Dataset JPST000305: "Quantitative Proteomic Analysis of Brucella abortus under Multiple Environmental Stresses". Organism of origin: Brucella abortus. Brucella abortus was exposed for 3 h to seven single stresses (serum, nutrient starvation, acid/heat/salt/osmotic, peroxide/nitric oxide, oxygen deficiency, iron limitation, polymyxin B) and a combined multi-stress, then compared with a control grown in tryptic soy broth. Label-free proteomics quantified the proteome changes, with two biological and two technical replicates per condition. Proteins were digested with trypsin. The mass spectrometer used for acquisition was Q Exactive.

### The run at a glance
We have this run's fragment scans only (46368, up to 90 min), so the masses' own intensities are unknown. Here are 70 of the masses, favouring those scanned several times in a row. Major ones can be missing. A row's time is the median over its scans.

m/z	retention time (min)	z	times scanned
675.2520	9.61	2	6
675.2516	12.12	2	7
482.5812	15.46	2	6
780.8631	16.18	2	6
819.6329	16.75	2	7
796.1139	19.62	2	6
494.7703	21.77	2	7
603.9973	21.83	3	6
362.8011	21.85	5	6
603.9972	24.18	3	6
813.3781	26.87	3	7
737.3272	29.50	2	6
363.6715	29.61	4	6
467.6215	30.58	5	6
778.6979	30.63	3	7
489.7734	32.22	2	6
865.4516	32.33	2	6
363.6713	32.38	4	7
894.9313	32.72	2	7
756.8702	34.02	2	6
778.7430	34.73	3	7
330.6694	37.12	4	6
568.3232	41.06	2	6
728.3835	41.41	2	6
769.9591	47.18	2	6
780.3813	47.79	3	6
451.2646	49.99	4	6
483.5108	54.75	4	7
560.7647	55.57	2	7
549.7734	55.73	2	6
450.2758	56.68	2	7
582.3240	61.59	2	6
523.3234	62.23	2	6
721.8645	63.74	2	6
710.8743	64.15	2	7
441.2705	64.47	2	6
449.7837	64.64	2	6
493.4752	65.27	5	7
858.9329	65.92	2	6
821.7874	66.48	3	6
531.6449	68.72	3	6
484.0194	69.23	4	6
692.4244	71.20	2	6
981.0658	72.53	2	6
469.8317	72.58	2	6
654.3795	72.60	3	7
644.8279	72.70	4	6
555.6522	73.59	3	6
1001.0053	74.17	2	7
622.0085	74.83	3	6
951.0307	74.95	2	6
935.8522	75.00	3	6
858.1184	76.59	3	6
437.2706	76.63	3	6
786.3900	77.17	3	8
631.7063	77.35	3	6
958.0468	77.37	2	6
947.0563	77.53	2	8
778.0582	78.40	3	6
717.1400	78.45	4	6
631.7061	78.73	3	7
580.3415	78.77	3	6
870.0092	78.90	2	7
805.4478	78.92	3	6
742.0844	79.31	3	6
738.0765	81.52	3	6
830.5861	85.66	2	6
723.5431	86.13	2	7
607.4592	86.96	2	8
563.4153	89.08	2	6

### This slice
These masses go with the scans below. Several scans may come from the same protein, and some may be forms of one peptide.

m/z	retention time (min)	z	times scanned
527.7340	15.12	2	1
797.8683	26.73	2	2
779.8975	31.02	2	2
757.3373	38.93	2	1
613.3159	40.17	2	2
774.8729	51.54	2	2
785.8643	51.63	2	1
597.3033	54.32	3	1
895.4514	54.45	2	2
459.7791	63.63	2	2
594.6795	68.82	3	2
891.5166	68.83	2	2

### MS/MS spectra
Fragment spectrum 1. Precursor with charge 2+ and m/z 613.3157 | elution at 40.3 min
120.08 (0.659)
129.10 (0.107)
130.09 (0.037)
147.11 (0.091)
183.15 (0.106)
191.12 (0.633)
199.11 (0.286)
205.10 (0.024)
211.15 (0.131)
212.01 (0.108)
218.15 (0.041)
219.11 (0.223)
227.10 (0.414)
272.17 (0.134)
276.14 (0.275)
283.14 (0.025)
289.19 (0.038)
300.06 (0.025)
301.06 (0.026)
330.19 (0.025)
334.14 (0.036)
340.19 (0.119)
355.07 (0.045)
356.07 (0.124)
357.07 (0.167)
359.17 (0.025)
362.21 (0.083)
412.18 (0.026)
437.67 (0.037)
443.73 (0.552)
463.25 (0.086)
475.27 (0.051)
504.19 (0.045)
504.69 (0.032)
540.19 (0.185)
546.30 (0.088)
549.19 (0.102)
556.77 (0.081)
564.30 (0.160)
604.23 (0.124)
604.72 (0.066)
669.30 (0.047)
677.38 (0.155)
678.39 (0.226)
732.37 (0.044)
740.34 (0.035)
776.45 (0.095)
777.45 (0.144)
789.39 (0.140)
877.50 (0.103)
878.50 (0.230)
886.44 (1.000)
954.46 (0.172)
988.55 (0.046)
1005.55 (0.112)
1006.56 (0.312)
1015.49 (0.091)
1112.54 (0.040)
Explained peaks:
- y1, 147.11
- y2, 218.15
- y3, 289.19
- y4, 475.27
- y5, 546.30
- y7, 732.37
- y8, 789.39
- y9, 886.44
- y9++, 443.73
- y10, 1015.49
- y11, 1112.54
- y11++, 556.77
- b2, 211.15
- b3, 340.19
- y1-H2O, 129.10
- y1-NH3, 130.09
- a2, 183.15
- PGGEA internal, 412.18
Interpretation: IPEPGGEAWAAK
How sure: near certain
Source protein: AMP nucleosidase (BruAb2_0967, Q576T6)
Probable second peptide in the scan: AFGATVITTAGSK (2+), giving b2 219.11, b3 276.14, y4 362.21, y5 463.25, y6 564.30, y7 677.38, y8 776.45, y9 877.50, y11 1005.55

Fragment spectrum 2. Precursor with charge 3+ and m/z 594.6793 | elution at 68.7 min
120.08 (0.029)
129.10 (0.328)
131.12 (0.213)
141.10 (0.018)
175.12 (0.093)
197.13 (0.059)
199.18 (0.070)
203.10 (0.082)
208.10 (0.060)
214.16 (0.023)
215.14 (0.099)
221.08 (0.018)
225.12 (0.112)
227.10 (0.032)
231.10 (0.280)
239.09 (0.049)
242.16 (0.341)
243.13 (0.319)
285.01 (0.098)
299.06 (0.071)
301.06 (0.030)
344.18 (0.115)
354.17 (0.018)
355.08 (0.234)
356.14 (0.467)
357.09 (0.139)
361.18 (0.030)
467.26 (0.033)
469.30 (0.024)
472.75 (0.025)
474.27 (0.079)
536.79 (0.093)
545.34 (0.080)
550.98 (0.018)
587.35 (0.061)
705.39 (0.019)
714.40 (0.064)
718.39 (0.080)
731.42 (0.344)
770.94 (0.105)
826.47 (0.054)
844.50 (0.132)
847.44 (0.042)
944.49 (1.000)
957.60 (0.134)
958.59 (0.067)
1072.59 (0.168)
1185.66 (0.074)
Explained peaks:
- y1, 175.12
- y3, 361.18
- y4, 474.27
- y5, 587.35
- y6, 718.39
- y7, 847.44
- y8, 944.49
- y8++, 472.75
- y9, 1072.59
- y9++, 536.79
- y10, 1185.66
- y12++, 714.40
- y13++, 770.94
- y12-H2O++, 705.39
- y14-NH3++, 826.47
- b2-NH3, 225.12
- b4-NH3, 467.26
- a2, 214.16
- LELL internal, 469.30
Interpretation: LQLELLKPEMILADR
How sure: near certain
Source protein: AMP nucleosidase (BruAb2_0967, Q576T6)

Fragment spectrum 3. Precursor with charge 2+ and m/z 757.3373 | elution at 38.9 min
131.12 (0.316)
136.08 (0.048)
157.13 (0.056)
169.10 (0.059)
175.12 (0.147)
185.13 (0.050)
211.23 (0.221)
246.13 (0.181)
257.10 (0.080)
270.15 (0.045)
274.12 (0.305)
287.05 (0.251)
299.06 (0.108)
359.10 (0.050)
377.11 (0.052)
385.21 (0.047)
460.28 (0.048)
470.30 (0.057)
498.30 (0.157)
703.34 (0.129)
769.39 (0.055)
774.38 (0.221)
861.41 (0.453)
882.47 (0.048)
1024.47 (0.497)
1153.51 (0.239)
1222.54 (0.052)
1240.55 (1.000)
Explained peaks:
- y1, 175.12
- y5, 703.34
- y6, 774.38
- y7, 861.41
- y8, 1024.47
- y9, 1153.51
- y10, 1240.55
- b2, 274.12
- y10-H2O, 1222.54
- a2, 246.13
- C[+57.0215]SE-H2O internal, 359.10
- C[+57.0215]SE internal, 377.11
- Imm-Y, 136.08
Interpretation: LC[+57.0215]SEYSATTYYR
How sure: near certain
Source protein: AMP nucleosidase (BruAb2_0967, Q576T6)

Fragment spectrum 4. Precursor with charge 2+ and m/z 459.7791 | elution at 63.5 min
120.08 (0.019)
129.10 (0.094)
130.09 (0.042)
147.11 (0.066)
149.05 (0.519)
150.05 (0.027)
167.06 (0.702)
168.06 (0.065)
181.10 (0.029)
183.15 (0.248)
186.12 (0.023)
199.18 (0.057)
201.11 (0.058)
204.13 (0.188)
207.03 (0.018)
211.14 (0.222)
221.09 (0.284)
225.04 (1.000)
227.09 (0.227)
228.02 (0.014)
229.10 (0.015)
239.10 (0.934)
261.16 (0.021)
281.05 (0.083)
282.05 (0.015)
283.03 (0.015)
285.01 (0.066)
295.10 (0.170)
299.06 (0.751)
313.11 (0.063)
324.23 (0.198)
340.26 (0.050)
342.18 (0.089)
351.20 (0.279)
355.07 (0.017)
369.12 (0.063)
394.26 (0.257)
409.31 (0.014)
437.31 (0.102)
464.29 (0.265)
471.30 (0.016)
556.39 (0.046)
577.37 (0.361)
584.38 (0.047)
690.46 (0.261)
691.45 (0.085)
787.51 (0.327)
Explained peaks:
- y1, 147.11
- y2, 204.13
- y3, 351.20
- y4, 464.29
- y5, 577.37
- y6, 690.46
- y7, 787.51
- y7++, 394.26
- b2, 229.10
- b3, 342.18
- y1-H2O, 129.10
- y1-NH3, 130.09
- y2-H2O, 186.12
- a2, 201.11
- PLI internal, 324.23
- LIL internal, 340.26
- PLIL internal, 437.31
- PLILF internal, 584.38
- Imm-F, 120.08
Interpretation: MPLILFGK
How sure: near certain
Source protein: AMP nucleosidase (BruAb2_0967, Q576T6)

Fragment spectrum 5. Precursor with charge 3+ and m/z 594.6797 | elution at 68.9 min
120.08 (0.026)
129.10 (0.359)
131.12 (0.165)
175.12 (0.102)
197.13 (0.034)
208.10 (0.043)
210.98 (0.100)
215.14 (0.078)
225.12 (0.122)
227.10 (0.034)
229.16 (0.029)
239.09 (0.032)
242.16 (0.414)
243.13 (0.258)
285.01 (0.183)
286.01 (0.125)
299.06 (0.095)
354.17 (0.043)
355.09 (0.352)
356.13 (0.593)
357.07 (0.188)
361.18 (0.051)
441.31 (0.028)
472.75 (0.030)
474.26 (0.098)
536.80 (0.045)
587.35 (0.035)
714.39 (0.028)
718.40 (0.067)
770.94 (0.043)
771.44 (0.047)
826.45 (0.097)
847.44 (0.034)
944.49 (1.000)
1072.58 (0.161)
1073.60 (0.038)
Same precursor as scan 2 and at about the same time. The peaks in common include that scan's y6, y7, y8, y8++, y9, y9++, y12++ and y13++.
Explained peaks:
- y1, 175.12
- y3, 361.18
- y4, 474.26
- y5, 587.35
- y6, 718.40
- y7, 847.44
- y8, 944.49
- y8++, 472.75
- y9, 1072.58
- y9++, 536.80
- y12++, 714.39
- y13++, 770.94
- y14-NH3++, 826.45
- b2-NH3, 225.12
- y13++ 13C, 771.44
Interpretation: LQLELLKPEMILADR
How sure: near certain
Source protein: AMP nucleosidase (BruAb2_0967, Q576T6)

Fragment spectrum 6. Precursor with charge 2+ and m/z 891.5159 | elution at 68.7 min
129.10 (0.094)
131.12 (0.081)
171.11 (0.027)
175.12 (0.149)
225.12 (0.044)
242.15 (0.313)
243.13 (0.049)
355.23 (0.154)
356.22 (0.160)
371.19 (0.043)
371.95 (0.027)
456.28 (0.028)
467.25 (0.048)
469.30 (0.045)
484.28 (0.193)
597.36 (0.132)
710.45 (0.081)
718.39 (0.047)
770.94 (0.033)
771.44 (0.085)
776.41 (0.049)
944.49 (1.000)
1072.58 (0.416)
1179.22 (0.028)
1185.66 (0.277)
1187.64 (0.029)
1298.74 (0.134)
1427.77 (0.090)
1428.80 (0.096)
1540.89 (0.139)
Same neutral mass as scan 5, at another charge and at about the same time. Shared peaks include scan 5's y1, y6, y8, y9 and y13++.
Explained peaks:
- y1, 175.12
- y6, 718.39
- y8, 944.49
- y9, 1072.58
- y10, 1185.66
- y11, 1298.74
- y13, 1540.89
- y13++, 770.94
- b2, 242.15
- b3, 355.23
- b4, 484.28
- b5, 597.36
- b6, 710.45
- b2-NH3, 225.12
- b4-NH3, 467.25
- a4, 456.28
- LE internal, 243.13
- LEL internal, 356.22
- QLE internal, 371.19
- LELL internal, 469.30
Interpretation: LQLELLKPEMILADR
How sure: near certain
Source protein: AMP nucleosidase (BruAb2_0967, Q576T6)

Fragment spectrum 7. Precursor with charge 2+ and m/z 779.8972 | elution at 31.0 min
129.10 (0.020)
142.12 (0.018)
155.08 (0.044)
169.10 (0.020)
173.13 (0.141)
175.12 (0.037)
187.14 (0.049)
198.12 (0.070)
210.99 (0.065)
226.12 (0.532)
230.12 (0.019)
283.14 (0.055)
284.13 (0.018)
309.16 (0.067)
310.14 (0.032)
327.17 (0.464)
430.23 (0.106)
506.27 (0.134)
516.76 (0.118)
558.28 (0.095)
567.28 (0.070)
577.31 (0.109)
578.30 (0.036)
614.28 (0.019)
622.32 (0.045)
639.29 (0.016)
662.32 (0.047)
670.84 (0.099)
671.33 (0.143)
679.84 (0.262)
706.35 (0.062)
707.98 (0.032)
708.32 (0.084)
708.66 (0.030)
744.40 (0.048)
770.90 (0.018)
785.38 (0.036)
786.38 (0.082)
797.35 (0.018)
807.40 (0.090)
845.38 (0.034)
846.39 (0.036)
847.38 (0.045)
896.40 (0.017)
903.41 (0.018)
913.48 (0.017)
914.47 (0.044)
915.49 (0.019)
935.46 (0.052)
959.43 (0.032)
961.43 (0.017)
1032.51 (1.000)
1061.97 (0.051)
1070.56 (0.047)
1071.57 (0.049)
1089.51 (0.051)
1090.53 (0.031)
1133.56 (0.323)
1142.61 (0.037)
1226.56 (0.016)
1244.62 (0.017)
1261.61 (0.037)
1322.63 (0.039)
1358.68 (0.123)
Explained peaks:
- y1, 175.12
- y4, 506.27
- y5, 577.31
- y6, 706.35
- y7, 807.40
- y8, 935.46
- y9, 1032.51
- y9++, 516.76
- y10, 1133.56
- y10++, 567.28
- y11, 1261.61
- y12, 1358.68
- y12++, 679.84
- y10-H2O++, 558.28
- y12-H2O++, 670.84
- y12-NH3++, 671.33
- a2, 173.13
- AP internal, 169.10
- PQ-CO internal, 198.12
- PQ internal, 226.12
- QT internal, 230.12
- PQT-H2O internal, 309.16
- PQT internal, 327.17
Interpretation: TVPQTPQTEAPAYR
How sure: near certain
Source protein: AMP nucleosidase (BruAb2_0967, Q576T6)

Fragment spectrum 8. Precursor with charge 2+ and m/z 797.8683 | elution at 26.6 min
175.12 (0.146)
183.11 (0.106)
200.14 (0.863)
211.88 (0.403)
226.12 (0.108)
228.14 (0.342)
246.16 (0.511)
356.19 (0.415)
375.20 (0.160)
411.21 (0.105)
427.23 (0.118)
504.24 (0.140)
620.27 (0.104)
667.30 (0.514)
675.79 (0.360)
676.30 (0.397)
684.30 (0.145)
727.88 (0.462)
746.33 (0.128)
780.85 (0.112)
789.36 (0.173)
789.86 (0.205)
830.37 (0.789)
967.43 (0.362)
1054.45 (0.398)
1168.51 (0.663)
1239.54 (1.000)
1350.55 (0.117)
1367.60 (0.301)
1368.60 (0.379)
Explained peaks:
- y1, 175.12
- y2, 246.16
- y3, 375.20
- y4, 504.24
- y5, 667.30
- y6, 830.37
- y7, 967.43
- y8, 1054.45
- y9, 1168.51
- y10, 1239.54
- y10++, 620.27
- y11, 1367.60
- y11++, 684.30
- b2, 228.14
- b3, 356.19
- b4, 427.23
- y11-NH3, 1350.55
- y11-NH3++, 675.79
- a2, 200.14
- parent-NH3++, 789.36
- y11-NH3++ 13C, 676.30
- parent-NH3++ 13C, 789.86
- y11 13C, 1368.60
Interpretation: NLQANSHYYEEAR
How sure: near certain
Source protein: AMP nucleosidase (BruAb2_0967, Q576T6)

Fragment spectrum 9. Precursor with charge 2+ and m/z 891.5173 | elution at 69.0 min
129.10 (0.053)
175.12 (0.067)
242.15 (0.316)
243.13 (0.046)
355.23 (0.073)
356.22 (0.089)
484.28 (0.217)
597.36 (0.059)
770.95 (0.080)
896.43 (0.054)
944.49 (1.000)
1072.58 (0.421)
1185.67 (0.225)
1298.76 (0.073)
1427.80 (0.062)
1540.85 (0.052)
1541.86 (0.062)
Same neutral mass as scan 5, at another charge and at about the same time. Recurring here: scan 5's y1, y8, y9 and y13++.
Explained peaks:
- y1, 175.12
- y8, 944.49
- y9, 1072.58
- y10, 1185.67
- y11, 1298.76
- y12, 1427.80
- y13, 1540.85
- y13++, 770.95
- b2, 242.15
- b3, 355.23
- b4, 484.28
- b5, 597.36
- LE internal, 243.13
- LEL internal, 356.22
- y13 13C, 1541.86
Interpretation: LQLELLKPEMILADR
How sure: near certain
Source protein: AMP nucleosidase (BruAb2_0967, Q576T6)

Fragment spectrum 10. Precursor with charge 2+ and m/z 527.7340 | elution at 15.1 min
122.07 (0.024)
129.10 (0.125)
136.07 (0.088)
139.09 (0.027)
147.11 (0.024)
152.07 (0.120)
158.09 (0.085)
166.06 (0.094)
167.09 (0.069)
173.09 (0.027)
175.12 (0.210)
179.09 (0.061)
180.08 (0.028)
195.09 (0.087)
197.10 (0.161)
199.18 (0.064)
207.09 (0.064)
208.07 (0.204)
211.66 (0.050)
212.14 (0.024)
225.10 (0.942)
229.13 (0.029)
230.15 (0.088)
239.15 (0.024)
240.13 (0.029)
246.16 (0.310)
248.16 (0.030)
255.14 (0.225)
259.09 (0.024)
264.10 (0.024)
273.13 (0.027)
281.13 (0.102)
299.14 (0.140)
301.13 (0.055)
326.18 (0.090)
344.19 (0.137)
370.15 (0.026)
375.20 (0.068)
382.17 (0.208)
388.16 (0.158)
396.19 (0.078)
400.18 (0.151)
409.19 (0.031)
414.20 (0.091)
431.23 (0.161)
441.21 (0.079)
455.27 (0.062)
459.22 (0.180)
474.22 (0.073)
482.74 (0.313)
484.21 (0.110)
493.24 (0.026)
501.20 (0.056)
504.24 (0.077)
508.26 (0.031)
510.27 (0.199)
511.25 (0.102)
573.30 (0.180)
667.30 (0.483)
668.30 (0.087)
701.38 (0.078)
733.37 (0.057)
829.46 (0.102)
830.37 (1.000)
Compared with scan 8, this peptide measures about 540.27 Da lighter. Shared peaks include that scan's y1, y2, y3, y5 and y6.
Explained peaks:
- y1, 175.12
- y2, 246.16
- y3, 375.20
- y5, 667.30
- y6, 830.37
- y7++, 484.21
- b2, 225.10
- b3, 388.16
- y1-NH3, 158.09
- y2-NH3, 229.13
- b2-H2O, 207.09
- b3-H2O, 370.15
- a2, 197.10
- EE internal, 259.09
- HY-CO internal, 273.13
- HY internal, 301.13
Interpretation: SHYYEEAR
How sure: near certain
Source protein: AMP nucleosidase (BruAb2_0967, Q576T6)

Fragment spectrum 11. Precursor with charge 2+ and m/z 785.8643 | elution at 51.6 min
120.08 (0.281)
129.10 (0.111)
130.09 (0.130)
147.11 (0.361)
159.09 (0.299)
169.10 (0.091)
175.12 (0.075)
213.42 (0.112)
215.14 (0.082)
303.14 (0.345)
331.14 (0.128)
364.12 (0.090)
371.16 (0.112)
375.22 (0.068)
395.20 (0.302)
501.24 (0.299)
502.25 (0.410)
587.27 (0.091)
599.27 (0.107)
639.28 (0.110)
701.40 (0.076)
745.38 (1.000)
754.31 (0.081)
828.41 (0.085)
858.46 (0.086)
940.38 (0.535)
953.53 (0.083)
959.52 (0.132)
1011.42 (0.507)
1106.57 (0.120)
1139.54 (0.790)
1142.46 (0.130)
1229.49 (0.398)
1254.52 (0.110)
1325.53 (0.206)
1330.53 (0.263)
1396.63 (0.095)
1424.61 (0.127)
Explained peaks:
- y1, 147.11
- y3, 375.22
- y7, 745.38
- y8, 858.46
- y9, 959.52
- y10, 1106.57
- b3, 364.12
- b13, 1424.61
- y1-H2O, 129.10
- y1-NH3, 130.09
- a13, 1396.63
- PTGD internal, 371.16
- PTGDID internal, 599.27
- Imm-F, 120.08
Interpretation: TDM[+15.9949]TFTIPTGDIDK
How sure: likely
Source protein: Aspartokinase (BruAb1_1850, Q57B20), if the peptide is right

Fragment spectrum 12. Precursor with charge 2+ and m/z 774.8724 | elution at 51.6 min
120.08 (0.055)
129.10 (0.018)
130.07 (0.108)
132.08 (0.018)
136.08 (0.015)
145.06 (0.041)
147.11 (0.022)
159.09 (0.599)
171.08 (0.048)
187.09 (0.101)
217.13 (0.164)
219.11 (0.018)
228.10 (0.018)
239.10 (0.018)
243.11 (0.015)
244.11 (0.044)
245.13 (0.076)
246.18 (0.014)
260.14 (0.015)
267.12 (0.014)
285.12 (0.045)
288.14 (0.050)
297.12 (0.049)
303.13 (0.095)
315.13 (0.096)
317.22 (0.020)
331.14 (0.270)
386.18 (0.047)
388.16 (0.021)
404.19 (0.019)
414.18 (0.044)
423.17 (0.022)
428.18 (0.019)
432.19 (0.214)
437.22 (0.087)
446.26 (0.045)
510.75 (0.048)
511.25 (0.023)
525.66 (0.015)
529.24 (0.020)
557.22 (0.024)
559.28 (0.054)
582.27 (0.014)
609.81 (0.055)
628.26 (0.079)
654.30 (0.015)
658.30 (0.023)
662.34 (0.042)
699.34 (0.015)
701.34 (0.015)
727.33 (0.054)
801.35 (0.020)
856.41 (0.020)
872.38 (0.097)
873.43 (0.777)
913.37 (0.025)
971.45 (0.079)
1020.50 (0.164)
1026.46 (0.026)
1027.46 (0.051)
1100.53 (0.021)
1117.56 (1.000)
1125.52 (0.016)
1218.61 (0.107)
Explained peaks:
- y1, 147.11
- y2, 246.18
- y3, 317.22
- y4, 446.26
- y6, 662.34
- y8, 873.43
- y8++, 437.22
- y9, 1020.50
- y9++, 510.75
- y10, 1117.56
- y10++, 559.28
- y11, 1218.61
- y11++, 609.81
- b2, 145.06
- b3, 331.14
- b4, 432.19
- b5, 529.24
- y1-H2O, 129.10
- y8-NH3, 856.41
- y10-NH3, 1100.53
- b4-H2O, 414.18
- b6-H2O, 658.30
- a4, 404.19
- PF-CO internal, 217.13
- GW internal, 244.11
- PF internal, 245.13
- WT-CO internal, 260.14
- WT internal, 288.14
- PNSE internal, 428.18
- PNSEE internal, 557.22
- PNSEEA internal, 628.26
- Imm-F, 120.08
- Imm-W, 159.09
Interpretation: SGWTPFPNSEEAVK
How sure: near certain
Source protein: AMP nucleosidase (BruAb2_0967, Q576T6)
Probable second peptide in the scan: YMQVLSDEFC[+57.0215]QK (2+), giving b3 423.17, y4 582.27, y7 913.37, y8 1026.46

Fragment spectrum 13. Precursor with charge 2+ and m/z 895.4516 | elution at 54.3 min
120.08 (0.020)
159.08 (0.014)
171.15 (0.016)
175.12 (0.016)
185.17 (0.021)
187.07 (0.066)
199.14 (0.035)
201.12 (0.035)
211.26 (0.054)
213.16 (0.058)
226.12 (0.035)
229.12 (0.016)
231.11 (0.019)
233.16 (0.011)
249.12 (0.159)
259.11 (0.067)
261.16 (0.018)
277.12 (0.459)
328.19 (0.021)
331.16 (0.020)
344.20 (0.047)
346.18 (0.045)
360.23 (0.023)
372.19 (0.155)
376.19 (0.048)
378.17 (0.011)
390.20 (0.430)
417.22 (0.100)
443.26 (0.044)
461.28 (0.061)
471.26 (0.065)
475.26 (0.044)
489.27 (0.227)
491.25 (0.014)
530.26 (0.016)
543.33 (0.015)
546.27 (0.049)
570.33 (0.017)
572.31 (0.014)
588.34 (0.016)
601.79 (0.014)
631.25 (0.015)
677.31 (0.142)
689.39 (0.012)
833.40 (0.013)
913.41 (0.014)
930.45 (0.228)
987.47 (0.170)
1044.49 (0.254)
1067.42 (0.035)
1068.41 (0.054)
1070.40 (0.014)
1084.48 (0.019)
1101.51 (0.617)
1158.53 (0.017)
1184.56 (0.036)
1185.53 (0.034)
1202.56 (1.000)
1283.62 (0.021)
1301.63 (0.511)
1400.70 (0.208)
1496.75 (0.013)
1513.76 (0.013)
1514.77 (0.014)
Explained peaks:
- y1, 175.12
- y3, 346.18
- y4, 417.22
- y5, 546.27
- y6, 677.31
- y8, 833.40
- y9, 930.45
- y10, 987.47
- y11, 1044.49
- y12, 1101.51
- y13, 1202.56
- y13++, 601.79
- y14, 1301.63
- y15, 1400.70
- y16, 1513.76
- b2, 277.12
- b3, 390.20
- b4, 489.27
- b5, 588.34
- b6, 689.39
- y9-NH3, 913.41
- y12-NH3, 1084.48
- y13-H2O, 1184.56
- y13-NH3, 1185.53
- y14-H2O, 1283.62
- y16-NH3, 1496.75
- b2-H2O, 259.11
- b3-H2O, 372.19
- b4-H2O, 471.26
- b5-H2O, 570.33
- a2, 249.12
- a4, 461.28
- TG internal, 159.08
- VV-CO internal, 171.15
- IV-CO internal, 185.17
- VV internal, 199.14
- VT internal, 201.12
- IV internal, 213.16
- VM internal, 231.11
- FI-CO internal, 233.16
- FI internal, 261.16
- FIV internal, 360.23
- Imm-F, 120.08
- y16 13C, 1514.77
Interpretation: EFIVVTGGGPGVMEAGNR
How sure: near certain
Source protein: AMP nucleosidase (BruAb2_0967, Q576T6)

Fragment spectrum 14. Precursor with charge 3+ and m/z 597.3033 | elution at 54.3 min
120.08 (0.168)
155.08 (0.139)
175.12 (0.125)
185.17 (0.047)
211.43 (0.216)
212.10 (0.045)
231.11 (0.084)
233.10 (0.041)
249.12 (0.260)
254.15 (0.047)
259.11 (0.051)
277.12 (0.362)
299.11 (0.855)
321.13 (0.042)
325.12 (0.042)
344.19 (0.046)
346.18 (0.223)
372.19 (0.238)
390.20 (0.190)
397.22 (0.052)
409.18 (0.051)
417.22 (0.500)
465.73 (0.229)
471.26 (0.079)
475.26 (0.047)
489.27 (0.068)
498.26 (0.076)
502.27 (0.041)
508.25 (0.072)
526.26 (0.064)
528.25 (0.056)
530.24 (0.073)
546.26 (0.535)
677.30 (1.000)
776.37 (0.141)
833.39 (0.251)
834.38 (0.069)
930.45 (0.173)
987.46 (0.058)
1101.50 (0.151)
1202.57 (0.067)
Same neutral mass as scan 13, in a different charge state and at about the same time. Shared peaks include that scan's y4, y5, y6, y8, y9, y10, y12 and y13.
Explained peaks:
- y1, 175.12
- y3, 346.18
- y4, 417.22
- y5, 546.26
- y6, 677.30
- y7, 776.37
- y8, 833.39
- y9, 930.45
- y9++, 465.73
- y10, 987.46
- y12, 1101.50
- y13, 1202.57
- b2, 277.12
- b3, 390.20
- b4, 489.27
- y5-H2O, 528.25
- b2-H2O, 259.11
- b3-H2O, 372.19
- b4-H2O, 471.26
- a2, 249.12
- GP internal, 155.08
- GGP internal, 212.10
- PGV internal, 254.15
- Imm-F, 120.08
Interpretation: EFIVVTGGGPGVMEAGNR
How sure: near certain
Source protein: AMP nucleosidase (BruAb2_0967, Q576T6)

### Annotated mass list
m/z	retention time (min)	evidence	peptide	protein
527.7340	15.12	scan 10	SHYYEEAR	AMP nucleosidase (Q576T6)
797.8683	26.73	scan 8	NLQANSHYYEEAR	AMP nucleosidase (Q576T6)
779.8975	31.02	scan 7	TVPQTPQTEAPAYR	AMP nucleosidase (Q576T6)
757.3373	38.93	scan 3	LC[+57.0215]SEYSATTYYR	AMP nucleosidase (Q576T6)
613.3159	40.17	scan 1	IPEPGGEAWAAK	AMP nucleosidase (Q576T6)
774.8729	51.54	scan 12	SGWTPFPNSEEAVK	AMP nucleosidase (Q576T6)
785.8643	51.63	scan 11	TDM[+15.9949]TFTIPTGDIDK (uncertain)	Aspartokinase (Q57B20), if the peptide is right
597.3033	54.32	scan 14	EFIVVTGGGPGVMEAGNR	AMP nucleosidase (Q576T6)
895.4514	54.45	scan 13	EFIVVTGGGPGVMEAGNR	AMP nucleosidase (Q576T6)
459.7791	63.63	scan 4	MPLILFGK	AMP nucleosidase (Q576T6)
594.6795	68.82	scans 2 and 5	LQLELLKPEMILADR	AMP nucleosidase (Q576T6)
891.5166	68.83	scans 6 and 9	LQLELLKPEMILADR	AMP nucleosidase (Q576T6)

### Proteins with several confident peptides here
- Scans 1, 2, 3, 4, 5, 6, 7, 8, 9, 10, 12, 13 and 14: 9 peptides of AMP nucleosidase (BruAb2_0967, Q576T6). These scans cover residues 4-17, 21-34, 53-67, 81-92, 99-111, 116-145 and 224-231 of its 276 residues.